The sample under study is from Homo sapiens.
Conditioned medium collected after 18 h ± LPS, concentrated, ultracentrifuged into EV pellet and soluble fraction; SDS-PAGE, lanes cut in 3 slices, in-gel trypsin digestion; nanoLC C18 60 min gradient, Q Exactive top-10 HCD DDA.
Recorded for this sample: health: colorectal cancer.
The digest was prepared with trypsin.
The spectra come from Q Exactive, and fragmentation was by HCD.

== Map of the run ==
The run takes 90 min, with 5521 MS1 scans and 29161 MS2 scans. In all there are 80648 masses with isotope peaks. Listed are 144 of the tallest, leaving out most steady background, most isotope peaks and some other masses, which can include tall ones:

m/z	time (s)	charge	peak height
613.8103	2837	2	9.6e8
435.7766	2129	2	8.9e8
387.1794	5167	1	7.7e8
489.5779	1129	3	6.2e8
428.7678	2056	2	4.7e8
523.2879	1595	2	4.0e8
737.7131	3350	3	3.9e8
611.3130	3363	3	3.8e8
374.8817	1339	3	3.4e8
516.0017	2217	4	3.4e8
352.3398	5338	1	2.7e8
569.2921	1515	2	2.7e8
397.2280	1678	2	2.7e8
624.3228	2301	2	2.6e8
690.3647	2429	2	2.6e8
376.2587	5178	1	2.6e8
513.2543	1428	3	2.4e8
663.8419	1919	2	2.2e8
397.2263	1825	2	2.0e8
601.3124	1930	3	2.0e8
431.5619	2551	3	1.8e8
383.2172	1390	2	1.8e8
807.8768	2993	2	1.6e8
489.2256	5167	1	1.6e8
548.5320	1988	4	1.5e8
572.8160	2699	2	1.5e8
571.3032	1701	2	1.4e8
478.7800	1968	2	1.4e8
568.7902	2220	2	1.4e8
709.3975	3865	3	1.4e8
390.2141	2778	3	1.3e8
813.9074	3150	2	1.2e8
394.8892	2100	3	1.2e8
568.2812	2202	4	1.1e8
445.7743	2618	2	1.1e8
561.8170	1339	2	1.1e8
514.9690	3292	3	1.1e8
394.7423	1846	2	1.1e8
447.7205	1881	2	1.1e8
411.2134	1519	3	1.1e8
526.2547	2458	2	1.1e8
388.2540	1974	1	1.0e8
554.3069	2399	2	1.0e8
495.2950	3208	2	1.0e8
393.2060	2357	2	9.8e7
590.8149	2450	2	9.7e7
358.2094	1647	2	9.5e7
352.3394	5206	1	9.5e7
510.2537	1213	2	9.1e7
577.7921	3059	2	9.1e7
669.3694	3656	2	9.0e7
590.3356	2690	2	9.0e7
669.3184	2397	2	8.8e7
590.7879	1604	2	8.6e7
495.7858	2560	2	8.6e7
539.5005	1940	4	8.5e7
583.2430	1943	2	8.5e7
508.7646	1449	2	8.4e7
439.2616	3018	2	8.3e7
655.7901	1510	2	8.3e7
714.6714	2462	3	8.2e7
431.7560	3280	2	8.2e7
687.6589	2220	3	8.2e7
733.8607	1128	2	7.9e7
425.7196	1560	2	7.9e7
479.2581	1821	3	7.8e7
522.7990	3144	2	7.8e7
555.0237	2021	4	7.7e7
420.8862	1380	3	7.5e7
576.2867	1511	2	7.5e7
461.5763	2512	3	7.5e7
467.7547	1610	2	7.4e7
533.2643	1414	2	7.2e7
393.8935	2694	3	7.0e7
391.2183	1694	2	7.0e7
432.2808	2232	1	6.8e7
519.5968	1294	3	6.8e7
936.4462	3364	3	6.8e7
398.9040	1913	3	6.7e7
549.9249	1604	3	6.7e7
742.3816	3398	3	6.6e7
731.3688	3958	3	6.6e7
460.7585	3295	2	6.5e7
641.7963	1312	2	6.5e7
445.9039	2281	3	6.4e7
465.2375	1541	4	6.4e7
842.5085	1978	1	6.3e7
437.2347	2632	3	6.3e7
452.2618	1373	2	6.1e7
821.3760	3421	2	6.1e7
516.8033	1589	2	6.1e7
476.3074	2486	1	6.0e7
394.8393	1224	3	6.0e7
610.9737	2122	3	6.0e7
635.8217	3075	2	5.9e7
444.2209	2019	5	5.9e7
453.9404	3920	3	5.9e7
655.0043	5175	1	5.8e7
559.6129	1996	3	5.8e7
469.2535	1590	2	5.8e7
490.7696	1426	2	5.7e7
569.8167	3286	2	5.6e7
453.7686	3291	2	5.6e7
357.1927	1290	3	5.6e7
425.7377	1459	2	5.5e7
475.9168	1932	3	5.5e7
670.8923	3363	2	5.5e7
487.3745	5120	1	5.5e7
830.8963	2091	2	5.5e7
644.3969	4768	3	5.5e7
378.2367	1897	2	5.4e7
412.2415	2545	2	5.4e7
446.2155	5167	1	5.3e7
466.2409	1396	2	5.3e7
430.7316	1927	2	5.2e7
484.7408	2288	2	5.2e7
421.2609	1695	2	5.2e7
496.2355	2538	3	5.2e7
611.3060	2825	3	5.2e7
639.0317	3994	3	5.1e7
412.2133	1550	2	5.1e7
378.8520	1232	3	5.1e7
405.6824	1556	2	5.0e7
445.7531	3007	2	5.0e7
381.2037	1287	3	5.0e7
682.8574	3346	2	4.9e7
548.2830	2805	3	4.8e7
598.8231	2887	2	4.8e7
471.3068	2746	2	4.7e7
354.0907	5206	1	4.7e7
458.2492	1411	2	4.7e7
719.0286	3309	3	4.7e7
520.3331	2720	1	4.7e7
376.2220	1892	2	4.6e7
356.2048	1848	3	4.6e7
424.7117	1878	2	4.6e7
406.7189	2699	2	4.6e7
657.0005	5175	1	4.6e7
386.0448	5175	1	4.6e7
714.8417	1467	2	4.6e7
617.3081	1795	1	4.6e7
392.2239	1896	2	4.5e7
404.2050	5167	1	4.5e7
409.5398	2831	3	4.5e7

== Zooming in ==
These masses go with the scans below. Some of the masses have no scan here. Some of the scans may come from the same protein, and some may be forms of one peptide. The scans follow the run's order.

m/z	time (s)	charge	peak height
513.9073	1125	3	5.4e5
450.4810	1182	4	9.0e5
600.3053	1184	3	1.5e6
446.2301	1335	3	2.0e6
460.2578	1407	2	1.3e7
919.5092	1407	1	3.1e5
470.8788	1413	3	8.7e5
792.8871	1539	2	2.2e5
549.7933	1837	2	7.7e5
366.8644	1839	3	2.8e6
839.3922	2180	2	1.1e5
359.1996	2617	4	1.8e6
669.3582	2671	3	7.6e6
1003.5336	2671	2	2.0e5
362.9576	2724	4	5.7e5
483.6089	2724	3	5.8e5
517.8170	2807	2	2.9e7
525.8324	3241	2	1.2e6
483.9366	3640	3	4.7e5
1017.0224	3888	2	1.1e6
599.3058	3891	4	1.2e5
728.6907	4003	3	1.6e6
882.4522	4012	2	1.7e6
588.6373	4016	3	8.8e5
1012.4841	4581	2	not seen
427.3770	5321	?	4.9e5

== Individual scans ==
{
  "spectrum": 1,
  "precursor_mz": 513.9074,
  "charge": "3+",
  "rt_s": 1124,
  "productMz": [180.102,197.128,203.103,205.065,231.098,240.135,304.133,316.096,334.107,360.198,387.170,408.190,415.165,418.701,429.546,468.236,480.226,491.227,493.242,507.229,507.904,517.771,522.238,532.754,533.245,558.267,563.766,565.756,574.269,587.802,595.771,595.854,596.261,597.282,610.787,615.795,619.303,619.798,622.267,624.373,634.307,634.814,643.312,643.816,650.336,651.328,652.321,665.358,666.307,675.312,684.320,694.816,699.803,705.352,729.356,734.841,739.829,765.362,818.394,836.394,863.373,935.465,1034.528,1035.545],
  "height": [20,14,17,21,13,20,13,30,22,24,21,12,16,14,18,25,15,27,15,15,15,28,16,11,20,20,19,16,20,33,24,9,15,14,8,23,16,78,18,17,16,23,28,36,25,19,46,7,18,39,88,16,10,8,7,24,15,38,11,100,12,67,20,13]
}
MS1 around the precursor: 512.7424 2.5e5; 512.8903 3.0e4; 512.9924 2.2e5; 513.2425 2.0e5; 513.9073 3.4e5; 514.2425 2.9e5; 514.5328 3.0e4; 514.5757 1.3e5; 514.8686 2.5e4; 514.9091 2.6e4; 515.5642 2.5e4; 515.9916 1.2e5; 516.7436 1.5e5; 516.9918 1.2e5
Possible identities:
- ATEGM[Oxidation]VVADKNC[Propionamide]SK	75%
From: Proteasome subunit beta type-7 (PSMB7, Q99436), if the peptide is right
Ion assignments:
* 203.103 = int TE-28
* 205.065 = int GM[Oxidation]
* 231.098 = int TE
* 304.133 = int GM[Oxidation]V
* 316.096 = int EGM[Oxidation]-18
* 334.107 = int EGM[Oxidation]
* 408.190 = y3
* 418.701 = y7^2+
* 468.236 = y8^2+
* 507.904 = precursor-18^3+
* 517.771 = y9^2+
* 522.238 = y4
* 587.802 = y11-64^2+
* 610.787 = y11-18^2+
* 619.798 = y11^2+
* 650.336 = y5
* 652.321 = y12-64^2+
* 675.312 = y12-18^2+
* 684.320 = y12^2+
* 734.841 = y13^2+
* 765.362 = y6
* 818.394 = y7-18
* 836.394 = y7
* 935.465 = y8
* 1034.528 = y9

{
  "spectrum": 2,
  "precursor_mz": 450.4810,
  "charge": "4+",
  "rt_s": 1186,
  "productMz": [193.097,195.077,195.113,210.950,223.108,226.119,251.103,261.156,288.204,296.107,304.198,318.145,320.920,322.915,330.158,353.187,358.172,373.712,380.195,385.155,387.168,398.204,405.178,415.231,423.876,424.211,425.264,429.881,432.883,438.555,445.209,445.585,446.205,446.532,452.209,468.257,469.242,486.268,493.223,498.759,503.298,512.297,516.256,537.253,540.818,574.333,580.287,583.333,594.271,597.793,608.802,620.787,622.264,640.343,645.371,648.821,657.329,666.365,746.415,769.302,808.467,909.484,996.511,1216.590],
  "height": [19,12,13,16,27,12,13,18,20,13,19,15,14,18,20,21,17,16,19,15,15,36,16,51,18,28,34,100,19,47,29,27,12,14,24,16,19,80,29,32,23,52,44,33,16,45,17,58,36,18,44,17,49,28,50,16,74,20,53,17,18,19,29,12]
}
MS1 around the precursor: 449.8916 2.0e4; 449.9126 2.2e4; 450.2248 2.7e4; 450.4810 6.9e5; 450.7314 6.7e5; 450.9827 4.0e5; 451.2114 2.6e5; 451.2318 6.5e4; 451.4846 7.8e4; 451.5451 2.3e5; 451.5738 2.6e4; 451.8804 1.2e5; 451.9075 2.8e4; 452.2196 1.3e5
Possible identities:
- KTGQAPGYSYTAANKNK	99%
From: Cytochrome c (CYCS, P99999)
Ion assignments:
* 223.108 = int YS-28
* 226.119 = int APG
* 251.103 = int YS
* 261.156 = y2
* 318.145 = int PGY
* 358.172 = int TGQA
* 373.712 = y7^2+
* 398.204 = b4-17
* 405.178 = int PGYS
* 415.231 = b4
* 438.555 = y12^3+
* 468.257 = b5-18
* 469.242 = b5-17
* 486.268 = b5
* 498.759 = y9^2+
* 503.298 = y4
* 574.333 = y5
* 580.287 = y10^2+
* 608.802 = y11^2+
* 640.343 = b7
* 645.371 = y6
* 648.821 = b13^2+
* 657.329 = y12^2+
* 746.415 = y7
* 909.484 = y8
* 996.511 = y9
* 1216.590 = y11

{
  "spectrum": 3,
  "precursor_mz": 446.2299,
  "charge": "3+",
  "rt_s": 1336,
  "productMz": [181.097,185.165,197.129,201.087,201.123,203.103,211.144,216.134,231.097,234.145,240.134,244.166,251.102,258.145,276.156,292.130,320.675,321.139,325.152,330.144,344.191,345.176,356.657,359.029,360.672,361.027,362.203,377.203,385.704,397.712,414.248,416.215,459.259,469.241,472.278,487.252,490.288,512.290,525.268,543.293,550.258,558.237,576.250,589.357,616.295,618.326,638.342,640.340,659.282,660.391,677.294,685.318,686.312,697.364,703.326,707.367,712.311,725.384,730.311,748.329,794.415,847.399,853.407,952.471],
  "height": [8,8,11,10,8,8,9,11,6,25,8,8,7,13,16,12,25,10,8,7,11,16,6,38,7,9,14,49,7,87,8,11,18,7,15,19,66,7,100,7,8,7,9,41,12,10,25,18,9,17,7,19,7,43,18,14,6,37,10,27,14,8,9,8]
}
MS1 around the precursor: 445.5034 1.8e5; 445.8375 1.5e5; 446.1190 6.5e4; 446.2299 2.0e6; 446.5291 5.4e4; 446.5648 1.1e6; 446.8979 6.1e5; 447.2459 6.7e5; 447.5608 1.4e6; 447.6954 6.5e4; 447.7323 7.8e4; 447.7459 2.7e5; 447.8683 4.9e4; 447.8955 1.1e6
Possible identities:
- C[Carbamidomethyl]EKGTTAVLTEK	99%
From: Proteasome subunit beta type-7 (PSMB7, Q99436)
Ion assignments:
* 258.145 = y2-18
* 276.156 = y2
* 330.144 = b6-18^2+
* 377.203 = y3
* 416.215 = int EKGT
* 472.278 = y4-18
* 490.288 = y4
* 558.237 = b5-18
* 576.250 = b5
* 589.357 = y5
* 659.282 = b6-18
* 660.391 = y6
* 677.294 = b6
* 748.329 = b7
* 847.399 = b8

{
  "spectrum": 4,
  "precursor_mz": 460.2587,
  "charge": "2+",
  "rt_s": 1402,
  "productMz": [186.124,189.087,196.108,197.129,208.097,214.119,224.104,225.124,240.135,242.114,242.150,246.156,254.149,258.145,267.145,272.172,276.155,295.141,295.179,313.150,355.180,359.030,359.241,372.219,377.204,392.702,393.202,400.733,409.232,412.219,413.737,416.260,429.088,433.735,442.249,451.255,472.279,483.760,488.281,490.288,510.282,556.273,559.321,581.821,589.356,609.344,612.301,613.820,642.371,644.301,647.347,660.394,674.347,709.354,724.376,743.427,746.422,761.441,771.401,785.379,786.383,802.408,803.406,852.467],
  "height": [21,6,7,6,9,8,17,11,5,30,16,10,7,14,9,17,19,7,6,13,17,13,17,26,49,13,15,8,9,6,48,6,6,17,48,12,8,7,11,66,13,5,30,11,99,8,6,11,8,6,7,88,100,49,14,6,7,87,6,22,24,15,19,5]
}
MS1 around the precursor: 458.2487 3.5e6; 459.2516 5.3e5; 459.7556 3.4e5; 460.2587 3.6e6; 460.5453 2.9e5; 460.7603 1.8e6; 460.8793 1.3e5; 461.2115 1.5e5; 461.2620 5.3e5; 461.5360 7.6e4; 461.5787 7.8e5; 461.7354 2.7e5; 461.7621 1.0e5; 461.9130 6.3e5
Against scan 3, the neutral mass is about 417.17 Da lighter. The peaks in common include that scan's y2, y3, y4, y5 and y6.
Possible identities:
- GTTAVLTEK	99%
From: Proteasome subunit beta type-7 (PSMB7, Q99436)
Ion assignments:
* 242.114 = b3-18
* 258.145 = y2-18
* 276.155 = y2
* 295.179 = y5^2+
* 313.150 = b4-18
* 372.219 = y7-18^2+
* 377.204 = y3
* 412.219 = b5-18
* 451.255 = precursor-18^2+
* 472.279 = y4-18
* 490.288 = y4
* 589.356 = y5
* 660.394 = y6
* 743.427 = y7-18
* 761.441 = y7

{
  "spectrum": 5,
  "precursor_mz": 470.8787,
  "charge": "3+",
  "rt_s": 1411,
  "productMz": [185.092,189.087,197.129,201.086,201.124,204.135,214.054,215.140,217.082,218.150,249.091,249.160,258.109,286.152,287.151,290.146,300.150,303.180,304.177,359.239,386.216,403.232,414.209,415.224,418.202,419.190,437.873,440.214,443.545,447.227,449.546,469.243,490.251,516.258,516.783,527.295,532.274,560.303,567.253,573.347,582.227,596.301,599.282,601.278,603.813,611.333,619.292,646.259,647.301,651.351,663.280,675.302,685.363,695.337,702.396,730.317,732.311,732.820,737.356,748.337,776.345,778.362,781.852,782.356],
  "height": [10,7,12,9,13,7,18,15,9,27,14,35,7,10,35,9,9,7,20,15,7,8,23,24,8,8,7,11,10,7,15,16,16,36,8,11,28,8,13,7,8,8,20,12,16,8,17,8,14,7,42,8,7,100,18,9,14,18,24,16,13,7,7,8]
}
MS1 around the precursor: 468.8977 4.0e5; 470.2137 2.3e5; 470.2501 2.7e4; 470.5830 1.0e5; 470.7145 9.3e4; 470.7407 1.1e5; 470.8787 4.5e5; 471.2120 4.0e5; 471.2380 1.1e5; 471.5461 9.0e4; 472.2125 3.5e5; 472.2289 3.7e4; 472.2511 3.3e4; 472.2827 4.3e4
Possible identities:
- FRPDM[Oxidation]EEE[Methyl]EAK	45%
- FRPDM[Oxidation]EEEE[Methyl]AK	40%
Too few site-determining ions to place the modification firmly.
From: Proteasome subunit beta type-7 (PSMB7, Q99436)
Ion assignments, taking the likeliest candidate:
* 201.124 = y2-17
* 218.150 = y2
* 287.151 = b2-17
* 304.177 = b2
* 449.546 = precursor-64^3+
* 490.251 = y4
* 516.258 = b4
* 601.278 = y5-18
* 619.292 = y5
* 748.337 = y6

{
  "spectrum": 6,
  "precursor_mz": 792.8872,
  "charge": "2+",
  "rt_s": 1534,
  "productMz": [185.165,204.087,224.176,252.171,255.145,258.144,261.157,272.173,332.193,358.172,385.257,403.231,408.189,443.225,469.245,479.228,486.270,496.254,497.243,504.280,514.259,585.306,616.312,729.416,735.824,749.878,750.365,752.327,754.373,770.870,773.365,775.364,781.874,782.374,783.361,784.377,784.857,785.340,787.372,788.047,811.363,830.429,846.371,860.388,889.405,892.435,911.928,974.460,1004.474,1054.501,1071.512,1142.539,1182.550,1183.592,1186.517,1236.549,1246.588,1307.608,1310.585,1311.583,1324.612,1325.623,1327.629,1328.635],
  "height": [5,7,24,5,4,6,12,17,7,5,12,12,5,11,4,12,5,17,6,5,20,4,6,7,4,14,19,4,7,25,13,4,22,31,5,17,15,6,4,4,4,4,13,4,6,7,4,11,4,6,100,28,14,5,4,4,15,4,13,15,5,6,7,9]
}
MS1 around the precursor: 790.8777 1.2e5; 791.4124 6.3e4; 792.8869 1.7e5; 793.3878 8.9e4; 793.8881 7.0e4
Possible identities:
- [Formyl]-KTGQAPGYSYTAANK	55%
- KT[Formyl]GQAPGYSYTAANK	35%
Too few site-determining ions to place the modification firmly.
From: Cytochrome c (CYCS, P99999)
Ion assignments, taking the likeliest candidate:
* 258.144 = b2
* 261.157 = y2
* 332.193 = y3
* 358.172 = int TGQA
* 403.231 = y4
* 443.225 = b4
* 479.228 = y9-17^2+
* 486.270 = y5-18
* 496.254 = b5-18
* 497.243 = b5-17
* 504.280 = y5
* 514.259 = b5
* 754.373 = y7
* 784.377 = precursor-17^2+
* 974.460 = y9
* 1054.501 = y10-17
* 1071.512 = y10
* 1142.539 = y11
* 1182.550 = b11
* 1236.549 = b12-17
* 1307.608 = b13-17
* 1310.585 = y13-17
* 1311.583 = y13-17 isotope
* 1324.612 = b13
* 1325.623 = b13 isotope
* 1327.629 = y13
* 1328.635 = y13 isotope

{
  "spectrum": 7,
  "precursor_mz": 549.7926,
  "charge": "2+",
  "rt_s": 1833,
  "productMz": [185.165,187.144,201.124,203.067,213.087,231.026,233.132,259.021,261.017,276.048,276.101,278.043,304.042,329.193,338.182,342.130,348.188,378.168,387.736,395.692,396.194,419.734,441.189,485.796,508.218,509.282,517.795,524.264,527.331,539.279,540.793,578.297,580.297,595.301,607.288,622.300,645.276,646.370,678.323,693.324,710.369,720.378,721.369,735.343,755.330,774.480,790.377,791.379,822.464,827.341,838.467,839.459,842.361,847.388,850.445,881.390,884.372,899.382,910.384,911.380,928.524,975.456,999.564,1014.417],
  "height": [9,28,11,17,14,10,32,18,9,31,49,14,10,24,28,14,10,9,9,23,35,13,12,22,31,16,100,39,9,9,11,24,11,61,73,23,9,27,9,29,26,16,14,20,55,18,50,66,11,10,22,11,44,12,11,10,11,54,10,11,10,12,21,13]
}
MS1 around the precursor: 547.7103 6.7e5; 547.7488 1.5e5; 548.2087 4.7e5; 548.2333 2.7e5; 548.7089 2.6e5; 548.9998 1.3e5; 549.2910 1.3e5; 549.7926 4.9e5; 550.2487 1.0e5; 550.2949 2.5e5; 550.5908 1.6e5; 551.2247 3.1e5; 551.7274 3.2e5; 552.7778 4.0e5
Possible identities:
- M[Oxidation]LKQM[Oxidation]LFR	90%
From: Proteasome subunit beta type-7 (PSMB7, Q99436)
Ion assignments:
* 233.132 = a2
* 387.736 = y6-64^2+
* 419.734 = y6^2+
* 517.795 = precursor-64^2+
* 540.793 = precursor-18^2+
* 646.370 = y5-64
* 710.369 = y5
* 838.467 = y6

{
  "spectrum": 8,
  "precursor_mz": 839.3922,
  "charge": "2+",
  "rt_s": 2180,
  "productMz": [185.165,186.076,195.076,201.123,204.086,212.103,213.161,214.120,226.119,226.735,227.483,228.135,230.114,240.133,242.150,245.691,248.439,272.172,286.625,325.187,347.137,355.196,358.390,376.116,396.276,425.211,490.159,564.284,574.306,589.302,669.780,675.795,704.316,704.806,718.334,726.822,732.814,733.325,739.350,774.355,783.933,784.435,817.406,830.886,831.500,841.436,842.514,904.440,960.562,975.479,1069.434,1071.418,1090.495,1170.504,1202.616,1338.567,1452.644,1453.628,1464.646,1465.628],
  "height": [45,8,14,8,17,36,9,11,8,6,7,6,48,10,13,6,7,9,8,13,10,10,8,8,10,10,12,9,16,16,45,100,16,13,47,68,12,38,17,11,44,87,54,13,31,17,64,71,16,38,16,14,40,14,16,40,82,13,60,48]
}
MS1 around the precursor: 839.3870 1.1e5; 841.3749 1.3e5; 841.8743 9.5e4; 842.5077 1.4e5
Possible identities: none found

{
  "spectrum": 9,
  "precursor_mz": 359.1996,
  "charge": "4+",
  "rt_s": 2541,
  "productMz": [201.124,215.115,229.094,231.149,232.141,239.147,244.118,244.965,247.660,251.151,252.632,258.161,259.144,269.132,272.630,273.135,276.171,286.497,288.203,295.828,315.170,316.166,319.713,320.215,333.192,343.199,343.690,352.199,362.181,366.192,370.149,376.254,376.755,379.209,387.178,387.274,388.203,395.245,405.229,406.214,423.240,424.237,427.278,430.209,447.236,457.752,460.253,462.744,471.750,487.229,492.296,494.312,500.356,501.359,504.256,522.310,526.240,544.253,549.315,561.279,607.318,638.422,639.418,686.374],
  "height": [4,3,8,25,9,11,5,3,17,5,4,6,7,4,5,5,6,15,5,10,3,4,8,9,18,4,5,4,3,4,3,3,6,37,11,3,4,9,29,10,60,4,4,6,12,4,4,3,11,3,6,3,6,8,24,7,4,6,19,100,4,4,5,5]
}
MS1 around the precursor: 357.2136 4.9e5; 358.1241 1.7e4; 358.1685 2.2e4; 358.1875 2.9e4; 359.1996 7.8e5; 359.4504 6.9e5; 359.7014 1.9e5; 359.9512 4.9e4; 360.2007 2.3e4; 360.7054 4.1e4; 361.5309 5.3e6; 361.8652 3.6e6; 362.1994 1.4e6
Possible identities:
- HKTGPNLHGLFGR	99%
From: Cytochrome c (CYCS, P99999)
Ion assignments:
* 215.115 = y2-17
* 232.141 = y2
* 252.632 = b5-17^2+
* 295.828 = b8^3+
* 343.690 = y6^2+
* 362.181 = y3-17
* 366.192 = b7-17^2+
* 379.209 = y3
* 462.744 = b9-18^2+
* 471.750 = b9^2+
* 492.296 = y4
* 504.256 = b5-17
* 549.315 = y5
* 686.374 = y6

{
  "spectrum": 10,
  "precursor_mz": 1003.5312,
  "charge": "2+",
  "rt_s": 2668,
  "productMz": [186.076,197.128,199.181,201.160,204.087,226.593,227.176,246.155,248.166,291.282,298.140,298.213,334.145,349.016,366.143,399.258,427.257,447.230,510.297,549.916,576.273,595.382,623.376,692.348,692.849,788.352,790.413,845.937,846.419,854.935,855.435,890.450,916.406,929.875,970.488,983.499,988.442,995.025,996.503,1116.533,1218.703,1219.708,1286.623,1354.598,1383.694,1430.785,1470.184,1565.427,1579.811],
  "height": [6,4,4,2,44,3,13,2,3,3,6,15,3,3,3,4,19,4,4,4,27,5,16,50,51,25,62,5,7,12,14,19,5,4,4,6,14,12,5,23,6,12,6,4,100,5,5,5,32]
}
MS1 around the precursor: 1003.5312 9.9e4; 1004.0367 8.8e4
Possible identities:
- LLAEPVPGIKAEPDESNAR	99%
From: Ubiquitin-conjugating enzyme E2 N (UBE2N, P61088) (or a close relative)
Ion assignments:
* 197.128 = int PV
* 199.181 = a2
* 227.176 = b2
* 246.155 = y2
* 298.140 = int AEP
* 298.213 = b3
* 399.258 = a4
* 427.257 = b4
* 447.230 = y4
* 576.273 = y5
* 595.382 = a6
* 623.376 = b6
* 692.348 = y13^2+
* 692.849 = y13^2+ isotope
* 788.352 = y7
* 790.413 = y15^2+
* 845.937 = y16-18^2+
* 846.419 = y16-17^2+
* 854.935 = y16^2+
* 855.435 = y16^2+ isotope
* 890.450 = y17^2+
* 988.442 = y9
* 995.025 = precursor-17^2+
* 1116.533 = y10
* 1218.703 = b12
* 1286.623 = y12
* 1383.694 = y13
* 1430.785 = b14
* 1579.811 = y15

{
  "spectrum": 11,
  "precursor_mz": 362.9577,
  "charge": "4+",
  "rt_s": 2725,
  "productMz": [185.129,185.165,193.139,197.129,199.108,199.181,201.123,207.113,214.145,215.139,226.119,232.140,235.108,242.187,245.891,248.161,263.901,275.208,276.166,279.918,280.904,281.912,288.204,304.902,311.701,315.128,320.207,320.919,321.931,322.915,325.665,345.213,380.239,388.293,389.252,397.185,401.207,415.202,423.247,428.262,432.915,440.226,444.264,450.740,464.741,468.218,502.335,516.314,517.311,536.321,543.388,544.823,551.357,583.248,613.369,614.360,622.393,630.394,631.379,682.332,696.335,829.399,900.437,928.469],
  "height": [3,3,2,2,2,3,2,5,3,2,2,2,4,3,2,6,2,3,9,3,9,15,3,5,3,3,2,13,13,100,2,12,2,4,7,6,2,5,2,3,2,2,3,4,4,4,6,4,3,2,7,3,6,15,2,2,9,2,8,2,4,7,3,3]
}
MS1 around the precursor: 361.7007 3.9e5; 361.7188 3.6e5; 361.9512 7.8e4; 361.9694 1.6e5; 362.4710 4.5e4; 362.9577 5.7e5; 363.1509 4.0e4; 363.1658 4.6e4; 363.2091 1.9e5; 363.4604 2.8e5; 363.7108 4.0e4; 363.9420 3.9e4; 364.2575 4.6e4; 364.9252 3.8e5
Possible identities:
- EERADLIAYLKK	90%
From: Cytochrome c (CYCS, P99999)
Ion assignments:
* 235.108 = b4-17^2+
* 275.208 = y2
* 311.701 = y5^2+
* 388.293 = y3
* 397.185 = b3-18
* 468.218 = b4-18
* 551.357 = y4
* 583.248 = b5-18
* 622.393 = y5
* 696.335 = b6-18
Probably co-isolated: KDHPFGFVAVPTK (4+), giving y2 248.161, y3 345.213, b6 682.332, b7 829.399, b8 928.469

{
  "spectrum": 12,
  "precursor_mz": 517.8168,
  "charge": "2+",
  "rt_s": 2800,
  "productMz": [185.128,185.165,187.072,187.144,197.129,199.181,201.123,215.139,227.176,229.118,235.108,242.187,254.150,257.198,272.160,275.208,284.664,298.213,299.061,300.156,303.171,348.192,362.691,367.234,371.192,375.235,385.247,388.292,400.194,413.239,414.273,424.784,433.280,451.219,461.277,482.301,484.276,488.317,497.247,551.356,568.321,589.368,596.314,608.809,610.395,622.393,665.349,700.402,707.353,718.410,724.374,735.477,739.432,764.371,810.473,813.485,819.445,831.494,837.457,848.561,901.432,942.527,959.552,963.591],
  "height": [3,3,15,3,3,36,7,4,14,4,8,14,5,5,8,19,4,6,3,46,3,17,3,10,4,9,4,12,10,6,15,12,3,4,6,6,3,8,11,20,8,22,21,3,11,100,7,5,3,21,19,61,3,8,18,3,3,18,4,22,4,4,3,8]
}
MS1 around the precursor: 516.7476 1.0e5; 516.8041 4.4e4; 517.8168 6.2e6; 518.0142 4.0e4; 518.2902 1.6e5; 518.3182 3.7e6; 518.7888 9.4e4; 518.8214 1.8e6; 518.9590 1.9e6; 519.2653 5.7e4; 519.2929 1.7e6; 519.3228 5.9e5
Against scan 11, the neutral mass is about 414.18 Da lighter. Recurring here: that scan's y2, y3, y4 and y5.
Possible identities:
- ADLIAYLKK	99%
From: Cytochrome c (CYCS, P99999)
Ion assignments:
* 185.128 = int IA
* 187.072 = b2
* 199.181 = int LI-28
* 201.123 = int DL-28
* 227.176 = int LI
* 229.118 = int DL
* 235.108 = int AY
* 242.187 = int LK
* 257.198 = y2-18
* 272.160 = a3
* 275.208 = y2
* 298.213 = int LIA
* 300.156 = b3
* 348.192 = int IAY
* 385.247 = a4
* 388.292 = y3
* 413.239 = b4
* 424.784 = y7^2+
* 461.277 = int LIAY
* 482.301 = y8^2+
* 484.276 = b5
* 551.356 = y4
* 622.393 = y5
* 735.477 = y6
* 848.561 = y7
* 963.591 = y8

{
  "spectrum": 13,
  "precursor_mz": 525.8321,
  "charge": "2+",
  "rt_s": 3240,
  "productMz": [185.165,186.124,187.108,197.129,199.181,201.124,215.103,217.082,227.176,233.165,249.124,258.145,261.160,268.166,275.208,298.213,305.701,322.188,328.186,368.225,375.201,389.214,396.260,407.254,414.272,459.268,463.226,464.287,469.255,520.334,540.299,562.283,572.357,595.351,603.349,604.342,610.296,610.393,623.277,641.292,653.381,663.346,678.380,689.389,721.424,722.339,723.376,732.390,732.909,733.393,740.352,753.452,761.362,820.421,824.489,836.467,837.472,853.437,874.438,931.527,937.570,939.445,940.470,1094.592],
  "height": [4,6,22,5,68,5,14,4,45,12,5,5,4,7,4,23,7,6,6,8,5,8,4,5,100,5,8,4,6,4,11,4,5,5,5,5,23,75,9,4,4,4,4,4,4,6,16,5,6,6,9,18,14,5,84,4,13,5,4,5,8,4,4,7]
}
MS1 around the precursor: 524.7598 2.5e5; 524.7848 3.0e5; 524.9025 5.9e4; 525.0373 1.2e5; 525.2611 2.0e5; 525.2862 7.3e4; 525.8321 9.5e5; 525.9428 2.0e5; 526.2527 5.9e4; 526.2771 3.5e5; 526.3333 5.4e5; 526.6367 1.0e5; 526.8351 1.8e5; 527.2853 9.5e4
Possible identities:
- LLAE[Methyl]PVPGIK	90%
From: Ubiquitin-conjugating enzyme E2 N (UBE2N, P61088) (or a close relative)
Ion assignments:
* 187.108 = int AE[Methyl]-28
* 197.129 = int PV
* 199.181 = a2
* 215.103 = int AE[Methyl]
* 227.176 = b2
* 268.166 = int PGI
* 298.213 = b3
* 305.701 = y6^2+
* 328.186 = int LAE[Methyl]
* 368.225 = y7-18^2+
* 396.260 = y4-18
* 414.272 = y4
* 464.287 = int PVPGI
* 610.393 = y6
* 753.452 = y7
* 824.489 = y8
* 937.570 = y9

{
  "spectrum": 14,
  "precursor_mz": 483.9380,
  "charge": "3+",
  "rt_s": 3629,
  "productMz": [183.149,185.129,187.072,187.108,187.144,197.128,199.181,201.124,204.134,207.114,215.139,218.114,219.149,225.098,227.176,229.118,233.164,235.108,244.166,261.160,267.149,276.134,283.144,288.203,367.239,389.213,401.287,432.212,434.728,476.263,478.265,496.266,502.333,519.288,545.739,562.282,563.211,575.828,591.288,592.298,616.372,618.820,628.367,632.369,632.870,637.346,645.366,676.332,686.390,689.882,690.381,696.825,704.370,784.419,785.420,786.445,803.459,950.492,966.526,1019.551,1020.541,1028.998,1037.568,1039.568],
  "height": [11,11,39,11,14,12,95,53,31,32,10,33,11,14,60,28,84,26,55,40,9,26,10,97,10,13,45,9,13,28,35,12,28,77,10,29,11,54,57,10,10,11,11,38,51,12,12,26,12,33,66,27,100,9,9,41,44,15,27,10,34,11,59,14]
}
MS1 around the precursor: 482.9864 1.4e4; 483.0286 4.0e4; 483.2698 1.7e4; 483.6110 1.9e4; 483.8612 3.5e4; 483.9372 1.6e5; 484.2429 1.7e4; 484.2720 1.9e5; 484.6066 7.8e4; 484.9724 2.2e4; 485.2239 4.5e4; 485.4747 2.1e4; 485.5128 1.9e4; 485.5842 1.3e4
Compared with scan 12, the neutral mass is about 415.17 Da heavier. Shared peaks include scan 12's b2. Shifted by that mass, divided by the ion's charge: scan 12's y2 to 690.381 (y6 here), y3 to 803.459 (y7 here), y4 to 966.526 (y8 here), y5 to 1037.568 (y9 here), y7^2+ to 632.369 (y11^2+ here).
Possible identities:
- ADLIAYLKKATNE	99%
From: Cytochrome c (CYCS, P99999)
Ion assignments:
* 187.072 = b2
* 478.265 = precursor-17^3+
* 519.288 = y9^2+
* 562.282 = y5
* 575.828 = y10^2+
* 632.369 = y11^2+
* 632.870 = y11^2+ isotope
* 689.882 = y12^2+
* 690.381 = y6
* 786.445 = y7-17
* 803.459 = y7
* 966.526 = y8
* 1019.551 = y9-18
* 1020.541 = y9-17
* 1037.568 = y9

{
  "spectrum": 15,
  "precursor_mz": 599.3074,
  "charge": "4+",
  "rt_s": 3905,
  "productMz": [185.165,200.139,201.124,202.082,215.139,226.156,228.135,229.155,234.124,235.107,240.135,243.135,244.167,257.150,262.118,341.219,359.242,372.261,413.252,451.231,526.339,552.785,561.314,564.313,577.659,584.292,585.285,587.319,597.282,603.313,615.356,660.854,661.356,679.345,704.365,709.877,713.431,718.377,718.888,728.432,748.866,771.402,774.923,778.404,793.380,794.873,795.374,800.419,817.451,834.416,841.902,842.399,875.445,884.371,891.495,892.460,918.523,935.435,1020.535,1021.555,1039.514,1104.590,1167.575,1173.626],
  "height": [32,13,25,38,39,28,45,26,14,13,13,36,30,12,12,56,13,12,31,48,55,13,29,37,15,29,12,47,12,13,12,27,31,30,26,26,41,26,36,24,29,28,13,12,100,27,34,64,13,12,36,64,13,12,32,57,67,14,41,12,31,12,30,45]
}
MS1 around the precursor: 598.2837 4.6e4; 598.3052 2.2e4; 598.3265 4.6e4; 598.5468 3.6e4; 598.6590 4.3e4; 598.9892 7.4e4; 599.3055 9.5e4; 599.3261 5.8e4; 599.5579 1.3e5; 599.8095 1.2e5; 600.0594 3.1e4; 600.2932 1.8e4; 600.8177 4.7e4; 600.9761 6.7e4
Possible identities:
- NKGIIWGEDTLM[Oxidation]EYLENPKK	98%
From: Cytochrome c (CYCS, P99999)
Ion assignments:
* 372.261 = y3
* 413.252 = b4
* 526.339 = b5
* 584.292 = y9^2+
* 728.432 = y6
* 748.866 = y12^2+
* 841.902 = y14^2+
* 842.399 = y14^2+ isotope
* 891.495 = y7
* 1020.535 = y8
* 1039.514 = y17-17^2+
* 1167.575 = y9

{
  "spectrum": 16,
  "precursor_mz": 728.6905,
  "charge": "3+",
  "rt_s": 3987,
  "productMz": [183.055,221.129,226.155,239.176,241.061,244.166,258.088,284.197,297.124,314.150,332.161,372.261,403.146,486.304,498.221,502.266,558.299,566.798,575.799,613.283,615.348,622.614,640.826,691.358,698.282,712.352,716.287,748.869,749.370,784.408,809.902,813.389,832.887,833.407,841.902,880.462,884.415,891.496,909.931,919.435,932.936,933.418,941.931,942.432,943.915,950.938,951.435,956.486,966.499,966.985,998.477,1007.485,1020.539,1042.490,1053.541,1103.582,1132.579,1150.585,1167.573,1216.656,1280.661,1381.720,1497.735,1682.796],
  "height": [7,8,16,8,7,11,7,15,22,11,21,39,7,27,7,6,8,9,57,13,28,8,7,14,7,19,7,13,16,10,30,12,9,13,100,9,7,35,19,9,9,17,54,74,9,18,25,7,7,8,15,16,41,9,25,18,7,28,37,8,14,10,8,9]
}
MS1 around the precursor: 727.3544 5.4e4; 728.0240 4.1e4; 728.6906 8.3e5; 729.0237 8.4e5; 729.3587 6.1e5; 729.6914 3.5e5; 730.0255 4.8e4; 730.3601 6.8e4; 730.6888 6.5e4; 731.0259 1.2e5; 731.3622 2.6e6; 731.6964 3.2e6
Compared with scan 15, this peptide measures about 210.15 Da lighter. Shared peaks include scan 15's y3, y7, y8, y9, y12^2+ and y14^2+.
Possible identities:
- GIIW[Dioxidation]GEDTLM[Oxidation]EYLENPKK	90%
From: Cytochrome c (CYCS, P99999)
Ion assignments:
* 226.155 = int PK
* 284.197 = b3
* 332.161 = int IW[Dioxidation]
* 372.261 = y3
* 403.146 = int GEDT
* 486.304 = y4
* 502.266 = b4
* 615.348 = y5
* 640.826 = y10^2+
* 691.358 = y11^2+
* 748.869 = y12^2+
* 749.370 = y12^2+ isotope
* 809.902 = y14-64^2+
* 813.389 = y13^2+
* 841.902 = y14^2+
* 891.496 = y7
* 941.931 = y15-18^2+
* 942.432 = y15-17^2+
* 950.938 = y15^2+
* 951.435 = y15^2+ isotope
* 998.477 = y16-18^2+
* 1007.485 = y16^2+
* 1020.539 = y8
* 1103.582 = y9-64
* 1167.573 = y9
* 1216.656 = y10-64
* 1280.661 = y10
* 1682.796 = y14

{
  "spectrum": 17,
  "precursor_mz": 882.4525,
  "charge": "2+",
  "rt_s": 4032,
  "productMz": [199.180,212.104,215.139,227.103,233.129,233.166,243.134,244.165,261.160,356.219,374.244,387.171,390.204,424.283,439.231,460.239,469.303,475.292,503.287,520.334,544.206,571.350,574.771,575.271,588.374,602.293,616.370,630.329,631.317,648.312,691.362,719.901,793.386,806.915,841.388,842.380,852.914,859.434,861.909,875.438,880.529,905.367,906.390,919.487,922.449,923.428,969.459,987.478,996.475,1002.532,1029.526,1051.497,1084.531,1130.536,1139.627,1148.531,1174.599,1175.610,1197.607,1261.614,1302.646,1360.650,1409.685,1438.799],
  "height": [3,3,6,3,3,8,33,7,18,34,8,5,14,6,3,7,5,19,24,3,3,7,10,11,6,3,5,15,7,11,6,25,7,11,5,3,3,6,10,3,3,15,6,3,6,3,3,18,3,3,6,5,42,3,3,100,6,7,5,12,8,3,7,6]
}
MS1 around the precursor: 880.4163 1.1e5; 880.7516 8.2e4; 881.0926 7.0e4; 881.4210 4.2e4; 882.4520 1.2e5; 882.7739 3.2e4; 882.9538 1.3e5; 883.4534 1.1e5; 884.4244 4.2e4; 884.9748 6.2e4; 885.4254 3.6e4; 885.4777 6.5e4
Possible identities:
- LELFLPEEYPM[Oxidation]AAPK	99%
From: Ubiquitin-conjugating enzyme E2 N (UBE2N, P61088)
Ion assignments:
* 215.139 = a2
* 227.103 = int PE
* 233.166 = int LF-28
* 243.134 = b2
* 244.165 = y2
* 261.160 = int LF
* 356.219 = b3
* 374.244 = int LFL
* 387.171 = int PM[Oxidation]AA
* 390.204 = int ELF
* 475.292 = a4
* 503.287 = b4
* 574.771 = y10^2+
* 575.271 = y10^2+ isotope
* 588.374 = a5
* 616.370 = b5
* 630.329 = y6
* 631.317 = y11^2+
* 793.386 = y7
* 922.449 = y8
* 987.478 = y9-64
* 1084.531 = y10-64
* 1130.536 = y10-18
* 1148.531 = y10
* 1261.614 = y11
* 1360.650 = b11-18

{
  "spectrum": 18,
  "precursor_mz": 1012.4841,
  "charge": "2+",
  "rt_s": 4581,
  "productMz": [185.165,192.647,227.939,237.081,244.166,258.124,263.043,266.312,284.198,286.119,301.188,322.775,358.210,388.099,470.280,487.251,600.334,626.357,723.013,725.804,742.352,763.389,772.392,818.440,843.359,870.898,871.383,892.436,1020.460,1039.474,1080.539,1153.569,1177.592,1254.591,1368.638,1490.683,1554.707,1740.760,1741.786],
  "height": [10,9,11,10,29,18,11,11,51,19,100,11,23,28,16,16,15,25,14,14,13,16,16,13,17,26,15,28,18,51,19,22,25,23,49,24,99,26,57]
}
Possible identities:
- GIIWGEDTLM[Oxidation]EYLENPK	99%
From: Cytochrome c (CYCS, P99999)
Ion assignments:
* 244.166 = y2
* 284.198 = b3
* 358.210 = y3
* 470.280 = b4
* 487.251 = y4
* 600.334 = y5
* 763.389 = y6
* 870.898 = y14^2+
* 892.436 = y7
* 1039.474 = y8
* 1368.638 = y11
* 1554.707 = y13
* 1740.760 = y14

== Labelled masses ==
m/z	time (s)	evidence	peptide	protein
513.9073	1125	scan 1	ATEGM[Oxidation]VVADKNC[Propionamide]SK (uncertain)	PSMB7, if the peptide is right
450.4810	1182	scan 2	KTGQAPGYSYTAANKNK	CYCS
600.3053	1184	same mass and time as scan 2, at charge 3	KTGQAPGYSYTAANKNK	CYCS
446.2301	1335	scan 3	C[Carbamidomethyl]EKGTTAVLTEK	PSMB7
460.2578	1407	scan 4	GTTAVLTEK	PSMB7
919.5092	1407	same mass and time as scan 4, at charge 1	GTTAVLTEK	PSMB7
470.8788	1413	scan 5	FRPDM[Oxidation]EEE[Methyl]EAK (site uncertain)	PSMB7
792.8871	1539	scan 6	[Formyl]-KTGQAPGYSYTAANK (site uncertain)	CYCS
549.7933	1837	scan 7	M[Oxidation]LKQM[Oxidation]LFR	PSMB7
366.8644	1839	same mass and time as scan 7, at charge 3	M[Oxidation]LKQM[Oxidation]LFR	PSMB7
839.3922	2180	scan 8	unknown	-
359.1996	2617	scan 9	HKTGPNLHGLFGR	CYCS
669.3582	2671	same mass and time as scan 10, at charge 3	LLAEPVPGIKAEPDESNAR	UBE2N (or a close relative)
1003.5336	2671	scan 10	LLAEPVPGIKAEPDESNAR	UBE2N (or a close relative)
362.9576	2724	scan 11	EERADLIAYLKK	CYCS
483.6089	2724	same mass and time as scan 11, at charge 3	EERADLIAYLKK	CYCS
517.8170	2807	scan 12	ADLIAYLKK	CYCS
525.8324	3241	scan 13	LLAE[Methyl]PVPGIK	UBE2N (or a close relative)
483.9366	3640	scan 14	ADLIAYLKKATNE	CYCS
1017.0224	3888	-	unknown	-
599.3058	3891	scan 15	NKGIIWGEDTLM[Oxidation]EYLENPKK	CYCS
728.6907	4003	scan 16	GIIW[Dioxidation]GEDTLM[Oxidation]EYLENPKK	CYCS
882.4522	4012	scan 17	LELFLPEEYPM[Oxidation]AAPK	UBE2N
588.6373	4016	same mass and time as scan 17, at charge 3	LELFLPEEYPM[Oxidation]AAPK	UBE2N
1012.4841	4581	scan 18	GIIWGEDTLM[Oxidation]EYLENPK	CYCS
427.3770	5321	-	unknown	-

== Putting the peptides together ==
- Scans 2, 6, 9, 11, 12, 14, 15, 16 and 18: 9 peptides of Cytochrome c (CYCS, P99999). These scans cover residues 27-74 and 90-105 of its 105 residues.
- Scans 3, 4, 5 and 7: 4 peptides of Proteasome subunit beta type-7 (PSMB7, Q99436). These scans cover residues 125-132, 185-195 and 247-258 of its 277 residues. Scan 1 may belong here too.
- Scans 10, 13 and 17: 3 peptides of Ubiquitin-conjugating enzyme E2 N (UBE2N, P61088). These scans cover residues 15-33 and 54-68 of its 152 residues. 2 of the peptides could also come from a close relative.